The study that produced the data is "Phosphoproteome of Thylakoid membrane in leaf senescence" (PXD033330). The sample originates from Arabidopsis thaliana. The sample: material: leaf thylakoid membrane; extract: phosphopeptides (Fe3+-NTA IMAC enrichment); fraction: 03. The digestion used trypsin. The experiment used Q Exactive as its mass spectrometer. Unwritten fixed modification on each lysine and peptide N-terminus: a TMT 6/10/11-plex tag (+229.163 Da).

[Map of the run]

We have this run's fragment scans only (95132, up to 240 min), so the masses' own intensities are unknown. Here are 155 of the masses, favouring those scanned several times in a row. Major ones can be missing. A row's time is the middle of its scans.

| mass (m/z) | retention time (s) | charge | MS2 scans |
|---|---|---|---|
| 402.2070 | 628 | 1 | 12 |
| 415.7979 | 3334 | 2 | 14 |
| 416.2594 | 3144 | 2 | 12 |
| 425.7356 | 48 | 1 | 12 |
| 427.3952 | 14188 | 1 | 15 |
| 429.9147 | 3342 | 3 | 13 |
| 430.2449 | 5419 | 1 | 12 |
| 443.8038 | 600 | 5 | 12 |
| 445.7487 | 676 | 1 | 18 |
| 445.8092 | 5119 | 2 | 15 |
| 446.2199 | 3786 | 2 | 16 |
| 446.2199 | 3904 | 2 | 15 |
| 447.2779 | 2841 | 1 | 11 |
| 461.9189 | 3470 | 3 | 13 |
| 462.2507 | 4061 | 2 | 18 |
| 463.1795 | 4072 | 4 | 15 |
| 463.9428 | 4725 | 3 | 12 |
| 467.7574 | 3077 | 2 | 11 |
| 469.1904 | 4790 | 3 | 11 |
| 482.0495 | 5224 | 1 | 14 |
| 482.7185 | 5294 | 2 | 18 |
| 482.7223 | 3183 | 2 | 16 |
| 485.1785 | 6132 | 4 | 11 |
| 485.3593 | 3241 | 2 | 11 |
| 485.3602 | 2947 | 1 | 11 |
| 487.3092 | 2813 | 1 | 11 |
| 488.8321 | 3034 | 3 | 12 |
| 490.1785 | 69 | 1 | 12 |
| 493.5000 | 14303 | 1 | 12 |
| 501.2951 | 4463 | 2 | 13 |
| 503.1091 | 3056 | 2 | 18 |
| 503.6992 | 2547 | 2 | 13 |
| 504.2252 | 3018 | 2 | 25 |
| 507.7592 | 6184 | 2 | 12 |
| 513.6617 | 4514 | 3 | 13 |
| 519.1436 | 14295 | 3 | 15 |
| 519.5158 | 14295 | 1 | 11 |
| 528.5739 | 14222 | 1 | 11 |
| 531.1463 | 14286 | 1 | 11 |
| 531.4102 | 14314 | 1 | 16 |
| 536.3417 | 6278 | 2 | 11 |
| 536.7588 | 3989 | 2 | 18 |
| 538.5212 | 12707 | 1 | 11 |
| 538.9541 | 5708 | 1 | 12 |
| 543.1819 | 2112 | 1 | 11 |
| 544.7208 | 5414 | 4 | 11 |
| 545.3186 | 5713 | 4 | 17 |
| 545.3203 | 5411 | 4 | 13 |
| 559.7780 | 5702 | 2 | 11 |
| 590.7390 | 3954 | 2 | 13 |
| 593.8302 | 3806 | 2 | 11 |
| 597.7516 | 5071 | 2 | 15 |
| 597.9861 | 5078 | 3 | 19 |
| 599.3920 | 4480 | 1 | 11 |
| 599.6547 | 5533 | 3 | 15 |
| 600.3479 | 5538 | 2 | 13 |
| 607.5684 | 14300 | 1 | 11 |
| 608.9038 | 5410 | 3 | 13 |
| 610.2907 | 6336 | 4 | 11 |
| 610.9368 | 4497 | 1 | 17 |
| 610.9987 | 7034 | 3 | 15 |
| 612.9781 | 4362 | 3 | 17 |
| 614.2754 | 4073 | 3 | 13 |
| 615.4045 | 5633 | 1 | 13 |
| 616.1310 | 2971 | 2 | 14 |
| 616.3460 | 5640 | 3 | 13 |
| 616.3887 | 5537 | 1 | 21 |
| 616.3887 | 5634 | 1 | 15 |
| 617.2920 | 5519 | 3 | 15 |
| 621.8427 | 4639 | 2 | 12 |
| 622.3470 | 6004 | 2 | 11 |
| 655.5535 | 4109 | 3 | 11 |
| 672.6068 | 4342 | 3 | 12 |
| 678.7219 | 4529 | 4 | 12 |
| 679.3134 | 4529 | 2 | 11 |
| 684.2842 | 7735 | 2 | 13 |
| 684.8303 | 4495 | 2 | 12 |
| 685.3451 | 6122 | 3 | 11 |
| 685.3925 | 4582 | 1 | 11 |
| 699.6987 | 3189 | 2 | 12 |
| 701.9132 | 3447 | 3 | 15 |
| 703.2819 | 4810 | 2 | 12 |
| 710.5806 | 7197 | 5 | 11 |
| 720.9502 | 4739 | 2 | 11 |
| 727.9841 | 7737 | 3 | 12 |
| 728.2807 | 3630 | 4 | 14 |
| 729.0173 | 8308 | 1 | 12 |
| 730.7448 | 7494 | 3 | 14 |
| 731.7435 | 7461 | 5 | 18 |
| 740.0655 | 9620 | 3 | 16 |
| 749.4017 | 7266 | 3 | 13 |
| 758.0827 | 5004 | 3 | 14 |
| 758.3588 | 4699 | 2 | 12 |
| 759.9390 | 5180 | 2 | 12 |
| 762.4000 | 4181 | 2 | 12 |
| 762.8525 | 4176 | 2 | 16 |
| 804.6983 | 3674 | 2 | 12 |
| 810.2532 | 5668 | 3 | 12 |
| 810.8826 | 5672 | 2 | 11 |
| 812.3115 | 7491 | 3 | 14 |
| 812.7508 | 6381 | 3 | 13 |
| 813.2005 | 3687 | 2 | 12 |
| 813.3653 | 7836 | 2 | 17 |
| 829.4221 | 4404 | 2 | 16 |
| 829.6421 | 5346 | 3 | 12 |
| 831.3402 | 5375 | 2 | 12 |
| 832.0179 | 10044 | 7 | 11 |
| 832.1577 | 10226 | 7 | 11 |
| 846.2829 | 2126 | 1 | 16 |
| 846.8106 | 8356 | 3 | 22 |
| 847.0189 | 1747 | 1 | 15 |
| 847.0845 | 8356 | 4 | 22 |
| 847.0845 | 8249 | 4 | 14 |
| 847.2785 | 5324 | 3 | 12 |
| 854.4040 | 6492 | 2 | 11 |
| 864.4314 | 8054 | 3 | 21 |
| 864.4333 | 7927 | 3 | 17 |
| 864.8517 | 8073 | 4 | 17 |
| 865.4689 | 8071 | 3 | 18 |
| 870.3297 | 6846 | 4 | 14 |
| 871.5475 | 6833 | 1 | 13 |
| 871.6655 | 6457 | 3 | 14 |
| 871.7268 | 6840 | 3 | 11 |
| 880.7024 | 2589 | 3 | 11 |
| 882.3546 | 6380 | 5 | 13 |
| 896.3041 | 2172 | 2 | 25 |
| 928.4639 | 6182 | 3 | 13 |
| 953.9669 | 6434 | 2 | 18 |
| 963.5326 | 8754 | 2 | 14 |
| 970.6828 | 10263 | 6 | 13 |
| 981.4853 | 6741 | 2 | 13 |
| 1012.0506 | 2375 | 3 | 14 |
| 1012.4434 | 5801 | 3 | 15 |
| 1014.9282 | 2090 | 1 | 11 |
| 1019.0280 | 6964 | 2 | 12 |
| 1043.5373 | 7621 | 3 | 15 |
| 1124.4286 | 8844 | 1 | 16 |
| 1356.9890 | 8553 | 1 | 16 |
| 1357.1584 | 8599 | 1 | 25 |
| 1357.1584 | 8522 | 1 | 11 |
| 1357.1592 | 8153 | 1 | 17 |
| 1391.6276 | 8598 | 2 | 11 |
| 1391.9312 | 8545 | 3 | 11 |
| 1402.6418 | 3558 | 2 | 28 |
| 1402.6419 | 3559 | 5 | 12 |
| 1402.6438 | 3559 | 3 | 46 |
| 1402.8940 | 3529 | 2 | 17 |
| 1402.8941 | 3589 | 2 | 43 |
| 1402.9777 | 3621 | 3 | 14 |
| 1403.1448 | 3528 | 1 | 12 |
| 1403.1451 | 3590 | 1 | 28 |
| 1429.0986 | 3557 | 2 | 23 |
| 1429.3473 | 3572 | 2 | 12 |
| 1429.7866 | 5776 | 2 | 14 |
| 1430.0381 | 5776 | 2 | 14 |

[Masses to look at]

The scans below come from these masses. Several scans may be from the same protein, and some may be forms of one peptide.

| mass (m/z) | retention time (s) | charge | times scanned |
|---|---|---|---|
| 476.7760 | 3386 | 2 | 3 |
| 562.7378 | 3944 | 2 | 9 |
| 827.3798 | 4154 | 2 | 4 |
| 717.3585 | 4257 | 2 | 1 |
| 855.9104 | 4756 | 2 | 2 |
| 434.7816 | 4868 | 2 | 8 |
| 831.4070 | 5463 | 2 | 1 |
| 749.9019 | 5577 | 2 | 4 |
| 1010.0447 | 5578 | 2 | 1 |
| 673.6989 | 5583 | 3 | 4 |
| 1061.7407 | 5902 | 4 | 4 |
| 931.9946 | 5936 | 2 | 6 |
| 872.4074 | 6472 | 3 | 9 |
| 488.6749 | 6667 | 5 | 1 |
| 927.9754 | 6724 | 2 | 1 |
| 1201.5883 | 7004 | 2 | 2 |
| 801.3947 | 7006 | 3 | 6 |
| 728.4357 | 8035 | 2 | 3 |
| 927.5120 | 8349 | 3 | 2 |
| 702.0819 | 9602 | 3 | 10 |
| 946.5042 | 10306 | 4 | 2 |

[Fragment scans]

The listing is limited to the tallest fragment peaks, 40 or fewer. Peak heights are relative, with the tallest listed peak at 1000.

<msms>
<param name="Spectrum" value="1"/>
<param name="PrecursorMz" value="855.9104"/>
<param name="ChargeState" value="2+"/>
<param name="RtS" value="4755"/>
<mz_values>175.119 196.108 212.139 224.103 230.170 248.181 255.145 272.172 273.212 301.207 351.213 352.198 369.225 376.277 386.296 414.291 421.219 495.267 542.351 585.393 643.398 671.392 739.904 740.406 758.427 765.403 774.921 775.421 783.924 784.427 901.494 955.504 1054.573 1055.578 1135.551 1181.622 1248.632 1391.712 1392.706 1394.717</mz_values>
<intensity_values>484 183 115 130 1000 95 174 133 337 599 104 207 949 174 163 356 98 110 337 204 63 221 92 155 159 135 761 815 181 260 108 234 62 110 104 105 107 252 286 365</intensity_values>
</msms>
Putative peptide: ALQESM[+15.9949]NVGS[+79.9663]PPR (98%)
Source protein: Protein DA1-related 1 (DAR1, Q8W4F0)
Fragment assignments:
175.119	y1
230.170	intact tag
255.145	y2-NH3
272.172	y2
273.212	a1
301.207	b1
351.213	y3-H2O
352.198	y3-NH3
369.225	y3
386.296	a2
414.291	b2
495.267	y5-H3PO4
542.351	b3
643.398	a4
671.392	b4
758.427	b5
955.504	b7-CH4SO
1054.573	b8-CH4SO

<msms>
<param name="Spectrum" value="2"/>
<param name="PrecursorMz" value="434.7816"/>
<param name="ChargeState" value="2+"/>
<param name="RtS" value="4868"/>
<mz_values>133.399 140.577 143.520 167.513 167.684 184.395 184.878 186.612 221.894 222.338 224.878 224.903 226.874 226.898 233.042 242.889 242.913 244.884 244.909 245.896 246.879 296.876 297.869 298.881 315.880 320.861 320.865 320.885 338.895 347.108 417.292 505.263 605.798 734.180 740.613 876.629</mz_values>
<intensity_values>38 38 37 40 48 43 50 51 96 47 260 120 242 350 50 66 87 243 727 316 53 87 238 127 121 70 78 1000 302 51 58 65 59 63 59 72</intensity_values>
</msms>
Putative peptide: no reliable match

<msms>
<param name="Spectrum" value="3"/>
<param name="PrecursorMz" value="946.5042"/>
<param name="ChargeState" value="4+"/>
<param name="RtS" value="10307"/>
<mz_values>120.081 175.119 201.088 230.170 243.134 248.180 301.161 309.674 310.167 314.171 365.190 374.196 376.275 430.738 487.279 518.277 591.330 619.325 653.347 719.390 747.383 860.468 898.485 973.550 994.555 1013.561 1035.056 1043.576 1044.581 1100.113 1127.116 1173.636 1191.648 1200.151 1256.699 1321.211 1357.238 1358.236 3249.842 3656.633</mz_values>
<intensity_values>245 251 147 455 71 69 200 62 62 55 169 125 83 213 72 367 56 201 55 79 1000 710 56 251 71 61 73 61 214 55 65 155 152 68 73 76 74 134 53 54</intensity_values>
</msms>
Putative peptide: SSNTQLLAELEALS[+79.9663]ENLYQKPQVSVGNRR (65%); or SSNTQLLAELEALSENLYQKPQVS[+79.9663]VGNRR (25%)
Same sequence; the site is what is uncertain.
Source protein: Protein PLASTID MOVEMENT IMPAIRED 1 (PMI1, Q9C8E6)
Fragment assignments for the leading candidate:
175.119	y1
201.088	internal AE
230.170	intact tag
243.134	y4-NH3²⁺
314.171	internal LAE
518.277	b3
591.330	a4
619.325	b4
719.390	a5
747.383	b5
860.468	b6
898.485	y8-NH3
973.550	b7
994.555	y9-H2O
1043.576	y16-H3PO4²⁺
1044.581	b8
1100.113	y17-H3PO4²⁺
1173.636	b9
1200.151	y19-H3PO4²⁺
1256.699	y20-H3PO4²⁺
1321.211	y21-H3PO4²⁺

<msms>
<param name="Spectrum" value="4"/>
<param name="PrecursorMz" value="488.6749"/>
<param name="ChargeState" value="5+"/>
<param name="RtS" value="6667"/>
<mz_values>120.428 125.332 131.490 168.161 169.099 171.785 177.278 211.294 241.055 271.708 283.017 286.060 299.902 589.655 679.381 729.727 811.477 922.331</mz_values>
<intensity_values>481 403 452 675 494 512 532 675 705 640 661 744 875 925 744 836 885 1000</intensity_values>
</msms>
Putative peptide: unassigned

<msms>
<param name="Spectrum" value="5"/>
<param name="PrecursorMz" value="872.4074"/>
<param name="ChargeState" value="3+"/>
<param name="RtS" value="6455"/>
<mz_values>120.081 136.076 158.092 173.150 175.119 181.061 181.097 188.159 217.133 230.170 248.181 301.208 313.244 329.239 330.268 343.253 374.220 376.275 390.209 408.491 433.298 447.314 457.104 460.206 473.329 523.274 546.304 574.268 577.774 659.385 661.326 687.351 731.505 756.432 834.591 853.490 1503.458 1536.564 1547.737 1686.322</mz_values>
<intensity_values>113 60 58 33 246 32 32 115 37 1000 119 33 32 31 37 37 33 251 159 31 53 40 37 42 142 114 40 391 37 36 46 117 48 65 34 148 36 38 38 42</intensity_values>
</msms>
Putative peptide: NDDIM[+15.9949]NNSFTPST[+79.9663]PPLSAVNR (50%); or NDDIM[+15.9949]NNSFT[+79.9663]PSTPPLSAVNR (20%); or NDDIM[+15.9949]NNSFTPS[+79.9663]TPPLSAVNR (10%); or NDDIM[+15.9949]NNS[+79.9663]FTPSTPPLSAVNR (5%)
Same sequence; the site is what is uncertain.
Source protein: F6N18.8 (Q9LPJ4)
Fragment assignments for the leading candidate:
120.081	imm F
158.092	y1-NH3
175.119	y1
230.170	intact tag
546.304	y5
574.268	b3
659.385	y6
687.351	b4
756.432	y7
853.490	y8

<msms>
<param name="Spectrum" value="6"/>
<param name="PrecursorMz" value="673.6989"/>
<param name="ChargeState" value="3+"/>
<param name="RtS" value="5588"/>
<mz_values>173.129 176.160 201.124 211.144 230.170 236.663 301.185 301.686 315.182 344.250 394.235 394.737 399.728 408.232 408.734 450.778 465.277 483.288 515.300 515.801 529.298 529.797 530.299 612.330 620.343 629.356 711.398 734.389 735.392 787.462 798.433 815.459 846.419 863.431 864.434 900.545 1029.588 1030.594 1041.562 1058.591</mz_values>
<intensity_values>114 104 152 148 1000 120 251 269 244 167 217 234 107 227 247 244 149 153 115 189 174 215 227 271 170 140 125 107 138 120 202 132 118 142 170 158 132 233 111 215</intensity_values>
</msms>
Putative peptide: RNEVSLEVENKED (99%)
Source protein: Heme-binding-like protein At3g10130, chloroplastic (At3g10130, Q9SR77)
Fragment assignments:
230.170	intact tag
315.182	b3²⁺
408.232	b5²⁺
483.288	b2-NH3
529.298	b7²⁺
529.797	b7²⁺ 13C
530.299	b7²⁺ 13C2
612.330	b3-NH3
620.343	y3
629.356	b3
711.398	b4-NH3
734.389	y4
787.462	a5
798.433	b5-NH3
815.459	b5
863.431	y5

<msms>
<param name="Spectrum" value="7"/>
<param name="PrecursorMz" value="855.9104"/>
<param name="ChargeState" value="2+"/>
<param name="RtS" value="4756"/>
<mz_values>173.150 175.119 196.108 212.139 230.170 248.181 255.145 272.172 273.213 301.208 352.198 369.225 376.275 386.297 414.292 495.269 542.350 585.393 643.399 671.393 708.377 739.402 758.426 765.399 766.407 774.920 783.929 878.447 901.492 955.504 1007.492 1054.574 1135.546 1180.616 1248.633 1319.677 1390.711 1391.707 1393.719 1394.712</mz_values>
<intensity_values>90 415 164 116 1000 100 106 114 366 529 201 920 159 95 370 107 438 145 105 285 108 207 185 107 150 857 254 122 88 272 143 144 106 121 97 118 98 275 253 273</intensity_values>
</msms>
Same precursor as scan 1 and at about the same time. Shared peaks include scan 1's b1, b2, b3, b4, b5, y1, y2 and y3.
Putative peptide: ALQESM[+15.9949]NVGS[+79.9663]PPR (99%)
Source protein: Protein DA1-related 1 (DAR1, Q8W4F0)
Fragment assignments:
175.119	y1
230.170	intact tag
255.145	y2-NH3
272.172	y2
273.213	a1
301.208	b1
352.198	y3-NH3
369.225	y3
386.297	a2
414.292	b2
495.269	y5-H3PO4
542.350	b3
643.399	a4
671.393	b4
708.377	y7-H3PO4
758.426	b5
955.504	b7-CH4SO
1054.574	b8-CH4SO

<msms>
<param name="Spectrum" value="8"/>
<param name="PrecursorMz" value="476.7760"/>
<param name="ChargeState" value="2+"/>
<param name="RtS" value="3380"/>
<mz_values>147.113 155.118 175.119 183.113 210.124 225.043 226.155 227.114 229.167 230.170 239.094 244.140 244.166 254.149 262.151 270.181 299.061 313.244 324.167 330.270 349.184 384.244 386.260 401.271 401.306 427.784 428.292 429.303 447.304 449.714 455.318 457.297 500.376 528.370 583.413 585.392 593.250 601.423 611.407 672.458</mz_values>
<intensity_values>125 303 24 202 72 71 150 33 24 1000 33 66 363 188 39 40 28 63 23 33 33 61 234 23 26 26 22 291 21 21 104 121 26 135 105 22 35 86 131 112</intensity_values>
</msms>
Putative peptide: VAGFSSR (35%); or none of these (65%)
Source protein: Subtilisin-like protease SBT4.9 (SBT4.9, Q9FIM5) (or a close relative), if the peptide is right
Fragment assignments:
175.119	y1
230.170	intact tag
244.140	y2-H2O
262.151	y2
349.184	y3
429.303	a3
457.297	b3

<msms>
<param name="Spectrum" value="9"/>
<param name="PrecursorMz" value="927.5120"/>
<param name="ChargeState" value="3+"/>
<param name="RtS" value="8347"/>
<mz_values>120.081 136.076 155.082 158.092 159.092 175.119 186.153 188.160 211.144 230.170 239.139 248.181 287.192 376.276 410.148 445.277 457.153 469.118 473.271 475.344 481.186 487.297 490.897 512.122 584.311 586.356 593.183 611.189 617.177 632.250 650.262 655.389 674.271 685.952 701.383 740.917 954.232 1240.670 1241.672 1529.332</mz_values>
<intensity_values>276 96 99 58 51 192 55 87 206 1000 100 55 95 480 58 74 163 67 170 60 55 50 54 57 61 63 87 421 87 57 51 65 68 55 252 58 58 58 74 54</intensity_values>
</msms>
Putative peptide: GWIDQT[+79.9663]SLTASRPGSGIVVAVK (45%); or GWIDQTS[+79.9663]LTASRPGSGIVVAVK (20%); or GWIDQTSLTASRPGS[+79.9663]GIVVAVK (15%); or GWIDQTSLTAS[+79.9663]RPGSGIVVAVK (5%); or none of these (15%)
Same sequence; the site is what is uncertain.
Source protein: Probable serine/threonine-protein kinase PBL2 (PBL2, O49839)
Fragment assignments for the leading candidate:
159.092	imm W
230.170	intact tag
287.192	b1
376.276	y1
445.277	a2
473.271	b2
475.344	y2
586.356	b3
701.383	b4

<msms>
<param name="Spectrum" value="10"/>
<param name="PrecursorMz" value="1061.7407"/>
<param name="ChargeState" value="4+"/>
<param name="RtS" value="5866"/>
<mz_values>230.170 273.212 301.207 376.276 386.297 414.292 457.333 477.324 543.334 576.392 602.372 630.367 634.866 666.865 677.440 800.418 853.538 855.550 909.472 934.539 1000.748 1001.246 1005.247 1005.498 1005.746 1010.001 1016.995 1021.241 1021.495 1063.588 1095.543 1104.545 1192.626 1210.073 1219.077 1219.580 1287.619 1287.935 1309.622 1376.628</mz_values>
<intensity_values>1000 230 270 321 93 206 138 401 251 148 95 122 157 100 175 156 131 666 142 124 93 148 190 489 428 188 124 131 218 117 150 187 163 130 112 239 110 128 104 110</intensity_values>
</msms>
Putative peptide: ALESM[+15.9949]M[+15.9949]KDES[+79.9663]DGGDGETESQRLDEEEQTVTK (50%); or ALESM[+15.9949]M[+15.9949]KDESDGGDGETES[+79.9663]QRLDEEEQTVTK (20%); or ALESM[+15.9949]M[+15.9949]KDESDGGDGET[+79.9663]ESQRLDEEEQTVTK (15%); or none of these (15%)
Same sequence; the site is what is uncertain.
Source protein: Protein PLASTID MOVEMENT IMPAIRED 1 (PMI1, Q9C8E6)
Fragment assignments for the leading candidate:
230.170	intact tag
273.212	a1
301.207	b1
376.276	y1
386.297	a2
414.292	b2
477.324	y2
543.334	b3
576.392	y3
602.372	a4
630.367	b4
677.440	y4
934.539	y6
1063.588	y7
1095.543	y17-H2O²⁺
1104.545	y17²⁺
1192.626	y8
1210.073	y20-H2O²⁺
1219.077	y20²⁺
1219.580	y20²⁺ 13C

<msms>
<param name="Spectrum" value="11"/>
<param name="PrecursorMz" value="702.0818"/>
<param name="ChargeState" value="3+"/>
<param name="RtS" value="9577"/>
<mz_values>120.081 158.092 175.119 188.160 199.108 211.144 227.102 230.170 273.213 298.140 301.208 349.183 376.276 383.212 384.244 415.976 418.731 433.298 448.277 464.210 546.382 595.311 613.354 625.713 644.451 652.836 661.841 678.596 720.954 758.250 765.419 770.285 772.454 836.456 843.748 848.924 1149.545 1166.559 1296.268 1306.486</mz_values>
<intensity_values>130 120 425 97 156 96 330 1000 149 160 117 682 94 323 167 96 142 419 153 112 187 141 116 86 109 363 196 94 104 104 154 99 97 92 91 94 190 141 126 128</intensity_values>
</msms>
Putative peptide: FAM[+15.9949]LGAAGAIAPEILGK (90%)
Source protein: Photosystem I chlorophyll a/b-binding protein 3-1, chloroplastic (LHCA3, Q9SY97)
Fragment assignments:
120.081	imm F
230.170	intact tag
376.276	y1
433.298	y2
448.277	b2
546.382	y3
595.311	b3
765.419	b5
772.454	b6-CH4SO
836.456	b6

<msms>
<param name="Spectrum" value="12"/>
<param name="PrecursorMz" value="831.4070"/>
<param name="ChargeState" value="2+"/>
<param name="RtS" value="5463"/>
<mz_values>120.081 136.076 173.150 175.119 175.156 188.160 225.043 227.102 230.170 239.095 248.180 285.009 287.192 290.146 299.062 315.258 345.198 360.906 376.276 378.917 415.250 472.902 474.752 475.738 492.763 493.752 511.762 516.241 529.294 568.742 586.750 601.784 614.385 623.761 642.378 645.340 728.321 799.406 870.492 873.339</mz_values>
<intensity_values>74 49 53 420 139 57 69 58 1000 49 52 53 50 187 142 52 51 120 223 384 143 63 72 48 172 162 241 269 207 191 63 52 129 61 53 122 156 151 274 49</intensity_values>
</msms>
Putative peptide: GQNLLDM[+15.9949]EPEDR (99%)
Source protein: ABC transporter I family member 6, chloroplastic (ABCI6, Q9CAF5)
Fragment assignments:
175.119	y1
230.170	intact tag
287.192	b1
290.146	y2
415.250	b2
516.241	y4
529.294	b3
614.385	a4
642.378	b4
728.321	y6-CH4SO
799.406	precursor-CH4SO²⁺
870.492	b6

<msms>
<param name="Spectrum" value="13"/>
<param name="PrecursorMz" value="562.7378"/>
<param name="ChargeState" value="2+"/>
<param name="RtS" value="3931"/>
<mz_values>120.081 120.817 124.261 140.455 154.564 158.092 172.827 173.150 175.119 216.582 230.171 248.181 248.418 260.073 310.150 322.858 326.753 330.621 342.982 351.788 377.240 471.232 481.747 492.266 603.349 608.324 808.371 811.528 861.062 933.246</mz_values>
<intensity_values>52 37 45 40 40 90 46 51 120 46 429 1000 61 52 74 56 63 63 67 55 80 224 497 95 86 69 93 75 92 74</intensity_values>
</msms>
Putative peptide: FDGS[+79.9663]M[+15.9949]SR (60%); or FDGSM[+15.9949]S[+79.9663]R (30%)
Same sequence; the site is what is uncertain.
Source protein: Putative methylesterase 14, chloroplastic (MES14, Q9FVW3) (or a close relative)
Fragment assignments for the leading candidate:
120.081	imm F
158.092	y1-NH3
175.119	y1
230.171	intact tag
377.240	b1
492.266	b2

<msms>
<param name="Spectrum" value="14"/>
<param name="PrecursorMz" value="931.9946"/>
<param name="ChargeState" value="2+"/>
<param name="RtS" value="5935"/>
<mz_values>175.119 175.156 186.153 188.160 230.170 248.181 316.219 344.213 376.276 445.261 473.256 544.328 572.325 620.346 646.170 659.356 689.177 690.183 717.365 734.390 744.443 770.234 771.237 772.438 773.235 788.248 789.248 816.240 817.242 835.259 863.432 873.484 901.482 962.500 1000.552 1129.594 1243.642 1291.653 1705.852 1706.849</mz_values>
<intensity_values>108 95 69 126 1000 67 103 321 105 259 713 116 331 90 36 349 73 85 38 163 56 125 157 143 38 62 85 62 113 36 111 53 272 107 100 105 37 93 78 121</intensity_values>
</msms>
Relative to scan 6, this peptide measures about 156.10 Da lighter. The peaks in common include scan 6's y3, y4 and y5. Shifted by that mass: that scan's b3 to 473.256 (b2 here), b5 to 659.356 (b4 here).
Putative peptide: NEVSLEVENKED (99%)
Source protein: Heme-binding-like protein At3g10130, chloroplastic (At3g10130, Q9SR77)
Fragment assignments:
230.170	intact tag
316.219	a1
344.213	b1
445.261	a2
473.256	b2
544.328	a3
572.325	b3
620.346	y3
659.356	b4
717.365	y4-NH3
734.390	y4
744.443	a5
772.438	b5
863.432	y5
873.484	a6
901.482	b6
962.500	y6
1000.552	b7
1129.594	b8
1243.642	b9
1291.653	y9

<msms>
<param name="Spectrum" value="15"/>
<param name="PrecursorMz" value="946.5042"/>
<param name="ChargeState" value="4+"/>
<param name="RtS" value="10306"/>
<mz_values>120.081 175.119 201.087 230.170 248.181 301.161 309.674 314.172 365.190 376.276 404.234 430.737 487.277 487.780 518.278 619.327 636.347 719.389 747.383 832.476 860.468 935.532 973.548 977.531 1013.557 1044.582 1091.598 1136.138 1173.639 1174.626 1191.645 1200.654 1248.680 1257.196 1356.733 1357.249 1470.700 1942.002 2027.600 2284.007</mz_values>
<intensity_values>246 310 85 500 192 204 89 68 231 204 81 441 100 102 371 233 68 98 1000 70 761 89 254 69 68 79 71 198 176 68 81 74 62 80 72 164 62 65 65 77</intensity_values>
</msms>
Putative peptide: SSNTQLLAELEALSENLYQKPQVS[+79.9663]VGNRR (80%); or SSNTQLLAELEALS[+79.9663]ENLYQKPQVSVGNRR (5%)
Same sequence; the site is what is uncertain.
Source protein: Protein PLASTID MOVEMENT IMPAIRED 1 (PMI1, Q9C8E6)
Fragment assignments for the leading candidate:
175.119	y1
201.087	internal AE
230.170	intact tag
314.172	internal LAE
404.234	b2
518.278	b3
619.327	b4
719.389	a5
747.383	b5
832.476	a6
860.468	b6
935.532	y14-H3PO4²⁺
973.548	b7
1044.582	b8
1173.639	b9
1356.733	y22-H3PO4²⁺

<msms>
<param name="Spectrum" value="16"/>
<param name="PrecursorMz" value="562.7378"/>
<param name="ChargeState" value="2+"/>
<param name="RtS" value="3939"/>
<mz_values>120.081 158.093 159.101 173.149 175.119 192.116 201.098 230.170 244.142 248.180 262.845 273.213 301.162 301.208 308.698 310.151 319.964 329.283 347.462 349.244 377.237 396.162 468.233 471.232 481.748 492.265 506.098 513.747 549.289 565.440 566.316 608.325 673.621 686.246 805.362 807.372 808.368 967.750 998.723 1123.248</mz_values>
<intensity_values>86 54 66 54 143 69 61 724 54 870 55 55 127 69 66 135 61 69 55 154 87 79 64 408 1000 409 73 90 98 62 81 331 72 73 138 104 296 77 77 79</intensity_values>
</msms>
Putative peptide: FDGSM[+15.9949]S[+79.9663]R (80%); or FDGS[+79.9663]M[+15.9949]SR (15%)
Same sequence; the site is what is uncertain.
Source protein: Putative methylesterase 14, chloroplastic (MES14, Q9FVW3) (or a close relative)
Fragment assignments for the leading candidate:
120.081	imm F
158.093	y1-NH3
175.119	y1
230.170	intact tag
244.142	y2-H3PO4
349.244	a1
377.237	b1
492.265	b2
513.747	precursor-H3PO4²⁺
549.289	b3

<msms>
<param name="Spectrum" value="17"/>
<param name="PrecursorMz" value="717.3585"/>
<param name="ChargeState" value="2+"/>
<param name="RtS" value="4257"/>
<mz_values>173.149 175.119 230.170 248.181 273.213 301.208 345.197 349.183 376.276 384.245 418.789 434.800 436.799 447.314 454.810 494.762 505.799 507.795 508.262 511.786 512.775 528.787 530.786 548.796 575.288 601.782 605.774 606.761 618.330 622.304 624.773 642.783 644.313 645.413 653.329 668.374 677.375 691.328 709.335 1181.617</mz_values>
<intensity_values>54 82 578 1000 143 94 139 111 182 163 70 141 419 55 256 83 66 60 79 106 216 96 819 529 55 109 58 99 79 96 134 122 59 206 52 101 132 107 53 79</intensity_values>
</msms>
Putative peptide: DYNS[+79.9663]PTAK (85%); or none of these (15%)
Source protein: WRKY transcription factor 1 (WRKY1, Q9SI37)
Fragment assignments:
230.170	intact tag
345.197	b1
376.276	y1
447.314	y2
508.262	b2
622.304	b3
645.413	y4
668.374	precursor-H3PO4²⁺
691.328	b4-H3PO4

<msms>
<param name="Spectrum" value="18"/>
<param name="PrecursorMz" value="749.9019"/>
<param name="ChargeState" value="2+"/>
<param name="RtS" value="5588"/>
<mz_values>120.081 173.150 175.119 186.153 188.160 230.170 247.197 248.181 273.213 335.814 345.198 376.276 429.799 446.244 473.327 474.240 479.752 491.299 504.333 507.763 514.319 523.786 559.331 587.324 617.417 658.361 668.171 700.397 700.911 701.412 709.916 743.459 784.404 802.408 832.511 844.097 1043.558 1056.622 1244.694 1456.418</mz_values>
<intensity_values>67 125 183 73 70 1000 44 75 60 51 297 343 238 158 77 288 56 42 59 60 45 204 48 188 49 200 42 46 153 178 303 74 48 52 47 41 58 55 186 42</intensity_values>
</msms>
Putative peptide: DELAGS[+79.9663]IQK (99%)
Source protein: Malate dehydrogenase 2, peroxisomal (PMDH2, Q9ZP05)
Fragment assignments:
230.170	intact tag
345.198	b1
376.276	y1
446.244	a2
474.240	b2
504.333	y2
559.331	a3
587.324	b3
617.417	y3
658.361	b4
700.911	precursor-H3PO4²⁺
701.412	precursor-H3PO4²⁺ 13C
743.459	y5-H3PO4
1056.622	y8-H3PO4

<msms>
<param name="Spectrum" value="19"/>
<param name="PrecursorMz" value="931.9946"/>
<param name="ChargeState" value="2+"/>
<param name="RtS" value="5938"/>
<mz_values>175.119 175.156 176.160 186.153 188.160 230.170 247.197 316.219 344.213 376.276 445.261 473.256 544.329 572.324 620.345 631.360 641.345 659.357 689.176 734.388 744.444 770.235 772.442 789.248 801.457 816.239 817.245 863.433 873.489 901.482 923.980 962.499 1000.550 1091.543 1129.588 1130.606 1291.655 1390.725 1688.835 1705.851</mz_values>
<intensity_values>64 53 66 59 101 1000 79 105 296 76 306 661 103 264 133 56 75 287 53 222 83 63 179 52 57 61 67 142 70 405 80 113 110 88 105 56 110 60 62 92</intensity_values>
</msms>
The same precursor as scan 14 and at about the same time. Recurring here: scan 14's b6, b7, b8, y3, y4, y5, y6 and y9.
Putative peptide: NEVSLEVENKED (99%)
Source protein: Heme-binding-like protein At3g10130, chloroplastic (At3g10130, Q9SR77)
Fragment assignments:
230.170	intact tag
316.219	a1
344.213	b1
445.261	a2
473.256	b2
544.329	a3
572.324	b3
620.345	y3
631.360	a4
641.345	b4-H2O
659.357	b4
734.388	y4
744.444	a5
772.442	b5
863.433	y5
873.489	a6
901.482	b6
962.499	y6
1000.550	b7
1091.543	y7
1129.588	b8
1291.655	y9
1390.725	y10

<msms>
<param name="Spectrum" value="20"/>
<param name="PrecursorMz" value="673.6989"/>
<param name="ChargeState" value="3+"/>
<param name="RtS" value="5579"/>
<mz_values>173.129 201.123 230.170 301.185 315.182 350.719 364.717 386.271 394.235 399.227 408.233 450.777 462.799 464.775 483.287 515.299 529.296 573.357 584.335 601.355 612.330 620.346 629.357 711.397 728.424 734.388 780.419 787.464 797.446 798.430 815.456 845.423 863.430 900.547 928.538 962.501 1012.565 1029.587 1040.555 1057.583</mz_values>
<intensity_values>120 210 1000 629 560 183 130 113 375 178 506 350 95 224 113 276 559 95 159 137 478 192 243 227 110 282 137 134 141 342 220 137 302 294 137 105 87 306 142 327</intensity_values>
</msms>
The same precursor as scan 6 and at about the same time. Shared peaks include that scan's b3, b3²⁺, b5, b5²⁺, b7²⁺, y3, y4 and y5.
Putative peptide: RNEVSLEVENKED (99%)
Source protein: Heme-binding-like protein At3g10130, chloroplastic (At3g10130, Q9SR77)
Fragment assignments:
173.129	internal SL-CO
201.123	internal SL
230.170	intact tag
315.182	b3²⁺
364.717	b4²⁺
386.271	b1
399.227	b5-H2O²⁺
408.233	b5²⁺
464.775	b6²⁺
483.287	b2-NH3
529.296	b7²⁺
601.355	internal ENK
612.330	b3-NH3
620.346	y3
629.357	b3
711.397	b4-NH3
728.424	b4
734.388	y4
787.464	a5
797.446	b5-H2O
798.430	b5-NH3
815.456	b5
845.423	y5-H2O
863.430	y5
900.547	a6
928.538	b6
962.501	y6
1029.587	a7
1040.555	b7-NH3
1057.583	b7

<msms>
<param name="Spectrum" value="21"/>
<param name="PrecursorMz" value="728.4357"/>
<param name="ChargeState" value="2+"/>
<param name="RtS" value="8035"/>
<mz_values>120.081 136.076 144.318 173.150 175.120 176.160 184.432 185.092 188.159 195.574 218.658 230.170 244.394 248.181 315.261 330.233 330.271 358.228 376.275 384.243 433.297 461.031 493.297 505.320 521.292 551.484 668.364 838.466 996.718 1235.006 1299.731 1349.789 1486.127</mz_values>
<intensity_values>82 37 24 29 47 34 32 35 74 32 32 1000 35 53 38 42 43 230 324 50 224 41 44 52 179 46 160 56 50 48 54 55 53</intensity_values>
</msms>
Putative peptide: QYFLGLEK (99%)
Source protein: Photosystem I chlorophyll a/b-binding protein 3-1, chloroplastic (LHCA3, Q9SY97)
Fragment assignments:
120.081	imm F
136.076	imm Y
230.170	intact tag
330.233	a1
358.228	b1
376.275	y1
493.297	a2
505.320	y2
521.292	b2
668.364	b3
838.466	b5

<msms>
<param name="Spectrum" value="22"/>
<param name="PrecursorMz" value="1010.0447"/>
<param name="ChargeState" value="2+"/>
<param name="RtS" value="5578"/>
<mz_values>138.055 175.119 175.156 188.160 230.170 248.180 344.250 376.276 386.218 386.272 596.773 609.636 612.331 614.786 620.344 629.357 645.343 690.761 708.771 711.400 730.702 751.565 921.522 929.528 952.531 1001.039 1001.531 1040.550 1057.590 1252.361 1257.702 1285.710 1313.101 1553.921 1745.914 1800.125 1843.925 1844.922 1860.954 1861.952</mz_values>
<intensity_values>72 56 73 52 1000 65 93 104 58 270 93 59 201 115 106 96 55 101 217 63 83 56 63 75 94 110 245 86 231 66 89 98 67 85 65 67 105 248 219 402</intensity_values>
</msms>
The same neutral mass as scan 20, at another charge and at about the same time. Recurring here: scan 20's b1, b3, b7 and y3.
Putative peptide: RNEVSLEVENKED (90%)
Source protein: Heme-binding-like protein At3g10130, chloroplastic (At3g10130, Q9SR77)
Fragment assignments:
230.170	intact tag
386.272	b1
612.331	b3-NH3
620.344	y3
629.357	b3
711.400	b4-NH3
1001.039	precursor-H2O²⁺
1001.531	precursor-NH3²⁺
1040.550	b7-NH3
1057.590	b7
1257.702	a9
1285.710	b9

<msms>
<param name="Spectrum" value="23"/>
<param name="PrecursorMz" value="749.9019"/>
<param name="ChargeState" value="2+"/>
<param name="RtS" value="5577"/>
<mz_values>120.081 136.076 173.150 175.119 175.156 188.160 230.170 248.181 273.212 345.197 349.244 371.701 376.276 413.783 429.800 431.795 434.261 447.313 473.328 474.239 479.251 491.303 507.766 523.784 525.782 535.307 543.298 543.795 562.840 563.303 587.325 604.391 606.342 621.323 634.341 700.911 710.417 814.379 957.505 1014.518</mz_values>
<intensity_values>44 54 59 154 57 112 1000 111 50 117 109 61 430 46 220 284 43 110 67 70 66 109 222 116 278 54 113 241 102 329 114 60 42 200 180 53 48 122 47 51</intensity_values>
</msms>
The same precursor as scan 18 and at about the same time. Shared peaks include that scan's b1, b2, b3 and y1.
Putative peptide: DELAGS[+79.9663]IQK (90%)
Source protein: Malate dehydrogenase 2, peroxisomal (PMDH2, Q9ZP05)
Fragment assignments:
230.170	intact tag
345.197	b1
376.276	y1
474.239	b2
587.325	b3
700.911	precursor-H3PO4²⁺

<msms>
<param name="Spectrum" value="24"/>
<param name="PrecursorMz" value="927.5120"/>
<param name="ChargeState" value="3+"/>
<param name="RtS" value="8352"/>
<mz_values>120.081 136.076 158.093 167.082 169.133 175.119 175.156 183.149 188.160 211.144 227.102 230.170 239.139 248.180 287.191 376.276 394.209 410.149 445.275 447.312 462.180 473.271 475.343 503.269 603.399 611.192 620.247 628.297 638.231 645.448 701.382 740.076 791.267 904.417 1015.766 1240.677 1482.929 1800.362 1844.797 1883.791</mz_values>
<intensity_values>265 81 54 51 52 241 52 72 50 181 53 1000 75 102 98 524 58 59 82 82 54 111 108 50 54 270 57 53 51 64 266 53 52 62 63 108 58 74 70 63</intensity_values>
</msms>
Putative peptide: GWIDQT[+79.9663]SLTASRPGSGIVVAVK (40%); or GWIDQTS[+79.9663]LTASRPGSGIVVAVK (20%); or GWIDQTSLTASRPGS[+79.9663]GIVVAVK (15%); or GWIDQTSLTAS[+79.9663]RPGSGIVVAVK (10%); or none of these (15%)
Same sequence; the site is what is uncertain.
Source protein: Probable serine/threonine-protein kinase PBL2 (PBL2, O49839)
Fragment assignments for the leading candidate:
230.170	intact tag
287.191	b1
376.276	y1
445.275	a2
473.271	b2
475.343	y2
645.448	y4
701.382	b4

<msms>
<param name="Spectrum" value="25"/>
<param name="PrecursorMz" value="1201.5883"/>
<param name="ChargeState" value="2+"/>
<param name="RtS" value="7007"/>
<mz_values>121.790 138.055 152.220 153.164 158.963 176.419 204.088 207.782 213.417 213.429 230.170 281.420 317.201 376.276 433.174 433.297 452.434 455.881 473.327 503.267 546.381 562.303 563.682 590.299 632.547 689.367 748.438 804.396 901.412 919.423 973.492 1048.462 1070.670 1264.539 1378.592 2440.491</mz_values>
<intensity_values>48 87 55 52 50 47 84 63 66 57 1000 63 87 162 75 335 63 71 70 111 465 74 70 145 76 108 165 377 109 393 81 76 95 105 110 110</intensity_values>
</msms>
Putative peptide: SGESVDDESENYLSDLGK (99%)
Source protein: Protein PLASTID MOVEMENT IMPAIRED 1 (PMI1, Q9C8E6)
Fragment assignments:
230.170	intact tag
317.201	b1
376.276	y1
433.297	y2
503.267	b3
546.381	y3
562.303	a4
590.299	b4
689.367	b5
748.438	y5
804.396	b6
901.412	b7-H2O
919.423	b7
1048.462	b8
1264.539	b10
1378.592	b11

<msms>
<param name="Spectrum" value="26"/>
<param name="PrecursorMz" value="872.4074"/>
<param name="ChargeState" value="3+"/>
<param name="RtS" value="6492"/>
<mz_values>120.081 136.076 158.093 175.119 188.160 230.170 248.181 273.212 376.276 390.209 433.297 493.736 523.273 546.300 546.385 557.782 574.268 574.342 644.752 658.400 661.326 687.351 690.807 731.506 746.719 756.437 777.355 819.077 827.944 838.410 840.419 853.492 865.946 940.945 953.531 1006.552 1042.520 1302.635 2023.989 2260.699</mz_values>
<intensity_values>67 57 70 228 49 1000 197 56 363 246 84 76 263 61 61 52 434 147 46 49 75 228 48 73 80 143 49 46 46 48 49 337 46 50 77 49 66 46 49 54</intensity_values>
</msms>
Putative peptide: NDDIM[+15.9949]NNSFTPST[+79.9663]PPLSAVNR (50%); or NDDIM[+15.9949]NNSFT[+79.9663]PSTPPLSAVNR (20%); or NDDIM[+15.9949]NNSFTPS[+79.9663]TPPLSAVNR (10%); or NDDIM[+15.9949]NNS[+79.9663]FTPSTPPLSAVNR (10%)
Same sequence; the site is what is uncertain.
Source protein: F6N18.8 (Q9LPJ4)
Fragment assignments for the leading candidate:
120.081	imm F
158.093	y1-NH3
175.119	y1
230.170	intact tag
546.300	y5
574.268	b3
687.351	b4
756.437	y7
853.492	y8

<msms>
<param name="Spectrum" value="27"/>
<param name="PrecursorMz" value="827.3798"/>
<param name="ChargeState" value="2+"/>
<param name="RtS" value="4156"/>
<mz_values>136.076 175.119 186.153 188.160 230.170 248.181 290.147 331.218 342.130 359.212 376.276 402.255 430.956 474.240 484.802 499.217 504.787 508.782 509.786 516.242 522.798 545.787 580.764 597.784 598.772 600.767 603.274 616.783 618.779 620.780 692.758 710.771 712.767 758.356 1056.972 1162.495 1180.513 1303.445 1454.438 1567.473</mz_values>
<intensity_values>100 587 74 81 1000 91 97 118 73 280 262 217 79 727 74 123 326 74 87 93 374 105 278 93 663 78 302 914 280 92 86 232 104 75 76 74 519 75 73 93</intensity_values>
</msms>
Putative peptide: EDPSTYESPEDR (99%)
Source protein: Uncharacterized protein (A0MDJ6)
Fragment assignments:
136.076	imm Y
175.119	y1
230.170	intact tag
290.147	y2
331.218	a1
342.130	internal PED
359.212	b1
474.240	b2
499.217	y4-NH3
516.242	y4
603.274	y5
1162.495	y10-H2O
1180.513	y10

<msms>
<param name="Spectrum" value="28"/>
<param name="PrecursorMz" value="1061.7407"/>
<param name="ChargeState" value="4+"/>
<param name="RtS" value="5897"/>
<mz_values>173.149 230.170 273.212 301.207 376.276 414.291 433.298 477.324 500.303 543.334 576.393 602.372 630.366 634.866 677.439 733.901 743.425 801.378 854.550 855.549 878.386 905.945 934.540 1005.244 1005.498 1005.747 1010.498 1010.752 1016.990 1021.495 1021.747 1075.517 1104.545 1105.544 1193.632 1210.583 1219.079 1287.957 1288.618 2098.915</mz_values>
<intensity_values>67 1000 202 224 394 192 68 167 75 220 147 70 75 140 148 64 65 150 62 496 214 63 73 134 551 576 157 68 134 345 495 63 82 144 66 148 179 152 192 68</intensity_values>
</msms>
Putative peptide: ALESM[+15.9949]M[+15.9949]KDES[+79.9663]DGGDGETESQRLDEEEQTVTK (80%); or ALES[+79.9663]M[+15.9949]M[+15.9949]KDESDGGDGETESQRLDEEEQTVTK (5%); or none of these (15%)
Same sequence; the site is what is uncertain.
Source protein: Protein PLASTID MOVEMENT IMPAIRED 1 (PMI1, Q9C8E6)
Fragment assignments for the leading candidate:
230.170	intact tag
273.212	a1
301.207	b1
376.276	y1
414.291	b2
477.324	y2
543.334	b3
576.393	y3
602.372	a4
630.366	b4
677.439	y4
934.540	y6
1104.545	y17²⁺
1219.079	y20²⁺

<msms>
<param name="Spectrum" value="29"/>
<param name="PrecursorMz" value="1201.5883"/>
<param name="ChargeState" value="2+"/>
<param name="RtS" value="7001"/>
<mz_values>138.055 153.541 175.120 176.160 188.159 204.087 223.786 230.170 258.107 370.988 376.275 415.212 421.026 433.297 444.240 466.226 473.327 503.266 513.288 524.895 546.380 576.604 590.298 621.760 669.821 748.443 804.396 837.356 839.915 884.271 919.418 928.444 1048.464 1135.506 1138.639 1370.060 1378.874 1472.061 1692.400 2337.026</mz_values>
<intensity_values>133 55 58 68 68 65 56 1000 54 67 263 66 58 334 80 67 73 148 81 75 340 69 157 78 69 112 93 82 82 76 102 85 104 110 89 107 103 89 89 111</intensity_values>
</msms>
Same precursor as scan 25 and at about the same time. The peaks in common include that scan's b4, b6, b7, b8, y1, y2, y3 and y5.
Putative peptide: SGESVDDESENYLSDLGK (99%)
Source protein: Protein PLASTID MOVEMENT IMPAIRED 1 (PMI1, Q9C8E6)
Fragment assignments:
230.170	intact tag
376.275	y1
433.297	y2
503.266	b3
546.380	y3
590.298	b4
748.443	y5
804.396	b6
919.418	b7
1048.464	b8
1135.506	b9
1138.639	y8

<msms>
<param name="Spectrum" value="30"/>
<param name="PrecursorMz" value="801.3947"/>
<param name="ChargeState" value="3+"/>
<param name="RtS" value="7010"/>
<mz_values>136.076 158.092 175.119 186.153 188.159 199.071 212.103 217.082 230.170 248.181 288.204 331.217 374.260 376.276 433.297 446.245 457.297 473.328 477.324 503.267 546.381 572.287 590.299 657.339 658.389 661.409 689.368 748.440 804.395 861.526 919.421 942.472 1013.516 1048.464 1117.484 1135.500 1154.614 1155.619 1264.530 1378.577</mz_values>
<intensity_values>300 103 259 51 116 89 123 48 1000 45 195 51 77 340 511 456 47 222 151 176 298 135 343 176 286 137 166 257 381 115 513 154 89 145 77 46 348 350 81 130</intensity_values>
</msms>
Same neutral mass as scan 25, in a different charge state and at about the same time. Recurring here: that scan's b7, b8, b10, b11, y1, y2, y3 and y5.
Putative peptide: SGESVDDESENYLSDLGK (99%)
Source protein: Protein PLASTID MOVEMENT IMPAIRED 1 (PMI1, Q9C8E6)
Fragment assignments:
136.076	imm Y
199.071	internal ES-H2O
217.082	internal ES
230.170	intact tag
376.276	y1
433.297	y2
503.267	b3
546.381	y3
572.287	b4-H2O
590.299	b4
661.409	y4
689.368	b5
748.440	y5
804.395	b6
861.526	y6
919.421	b7
1048.464	b8
1117.484	b9-H2O
1135.500	b9
1264.530	b10
1378.577	b11
Probably co-isolated: TDPNVADAVAELR, 2+, precursor 800.43. Ions: y1 175.119, y2 288.204, b2 446.245, b4 657.339, y6 658.389, b7 942.472, b8 1013.516, y11 1154.614

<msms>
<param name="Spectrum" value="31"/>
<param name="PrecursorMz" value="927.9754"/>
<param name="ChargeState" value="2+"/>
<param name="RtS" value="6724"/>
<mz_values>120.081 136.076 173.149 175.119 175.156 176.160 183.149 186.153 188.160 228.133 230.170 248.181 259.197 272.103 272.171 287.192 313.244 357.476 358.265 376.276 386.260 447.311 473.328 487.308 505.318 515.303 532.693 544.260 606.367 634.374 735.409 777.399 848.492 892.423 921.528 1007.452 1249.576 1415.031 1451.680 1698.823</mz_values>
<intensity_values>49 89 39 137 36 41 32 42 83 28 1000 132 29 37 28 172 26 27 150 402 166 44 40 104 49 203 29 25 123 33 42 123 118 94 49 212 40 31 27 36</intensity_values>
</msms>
Putative peptide: GVEFDDDLETEK (99%)
Source protein: Protein PLASTID MOVEMENT IMPAIRED 1 (PMI1, Q9C8E6)
Fragment assignments:
120.081	imm F
230.170	intact tag
259.197	a1
287.192	b1
358.265	a2
376.276	y1
386.260	b2
487.308	a3
505.318	y2
515.303	b3
606.367	y3
735.409	y4
777.399	b5
848.492	y5
892.423	b6
1007.452	b7
1249.576	b9
1451.680	y10-H2O

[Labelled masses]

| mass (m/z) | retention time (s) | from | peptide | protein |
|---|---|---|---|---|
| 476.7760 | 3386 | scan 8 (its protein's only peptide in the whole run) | VAGFSSR (only a guess) | SBT4.9 (or a close relative), if the peptide is right (rests on one peptide) |
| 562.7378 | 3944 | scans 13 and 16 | FDGSM[+15.9949]S[+79.9663]R (site uncertain) | MES14 (or a close relative) |
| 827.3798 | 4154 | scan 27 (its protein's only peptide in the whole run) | EDPSTYESPEDR | Uncharacterized protein (A0MDJ6) (rests on one peptide) |
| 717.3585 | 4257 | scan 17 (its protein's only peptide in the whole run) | DYNS[+79.9663]PTAK | WRKY1 (rests on one peptide) |
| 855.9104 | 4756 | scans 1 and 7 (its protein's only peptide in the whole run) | ALQESM[+15.9949]NVGS[+79.9663]PPR | DAR1 (rests on one peptide) |
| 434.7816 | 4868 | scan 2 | unassigned | - |
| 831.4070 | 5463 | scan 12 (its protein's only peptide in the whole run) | GQNLLDM[+15.9949]EPEDR | ABCI6 (rests on one peptide) |
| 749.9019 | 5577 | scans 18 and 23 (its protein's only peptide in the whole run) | DELAGS[+79.9663]IQK | PMDH2 (rests on one peptide) |
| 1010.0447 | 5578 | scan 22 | RNEVSLEVENKED | At3g10130 |
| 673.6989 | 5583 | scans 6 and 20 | RNEVSLEVENKED | At3g10130 |
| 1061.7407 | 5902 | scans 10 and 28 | ALESM[+15.9949]M[+15.9949]KDES[+79.9663]DGGDGETESQRLDEEEQTVTK (site uncertain) | PMI1 |
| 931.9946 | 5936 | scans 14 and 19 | NEVSLEVENKED | At3g10130 |
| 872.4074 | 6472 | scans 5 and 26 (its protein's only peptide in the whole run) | NDDIM[+15.9949]NNSFTPST[+79.9663]PPLSAVNR (site uncertain) | F6N18.8 (Q9LPJ4) (rests on one peptide) |
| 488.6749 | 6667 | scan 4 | unassigned | - |
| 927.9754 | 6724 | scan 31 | GVEFDDDLETEK | PMI1 |
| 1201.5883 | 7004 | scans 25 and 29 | SGESVDDESENYLSDLGK | PMI1 |
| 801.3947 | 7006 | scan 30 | SGESVDDESENYLSDLGK | PMI1 |
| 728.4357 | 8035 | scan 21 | QYFLGLEK | LHCA3 |
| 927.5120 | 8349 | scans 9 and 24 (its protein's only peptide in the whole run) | GWIDQT[+79.9663]SLTASRPGSGIVVAVK (site uncertain) | PBL2 (rests on one peptide) |
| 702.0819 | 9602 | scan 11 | FAM[+15.9949]LGAAGAIAPEILGK | LHCA3 |
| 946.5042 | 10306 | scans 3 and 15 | SSNTQLLAELEALSENLYQKPQVS[+79.9663]VGNRR (site uncertain) | PMI1 |

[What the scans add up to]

- Scans 3, 10, 15, 25, 28, 29, 30 and 31: 4 peptides of Protein PLASTID MOVEMENT IMPAIRED 1 (PMI1, Q9C8E6). These scans cover residues 10-38, 395-406, 446-476 and 504-521 of its 843 residues.
- Scans 6, 14, 19, 20 and 22: 2 peptides of Heme-binding-like protein At3g10130, chloroplastic (At3g10130, Q9SR77). These scans cover residues 297-309 of its 309 residues.
- Scans 11 and 21: 2 peptides of Photosystem I chlorophyll a/b-binding protein 3-1, chloroplastic (LHCA3, Q9SY97). These scans cover residues 106-122 and 183-190 of its 273 residues.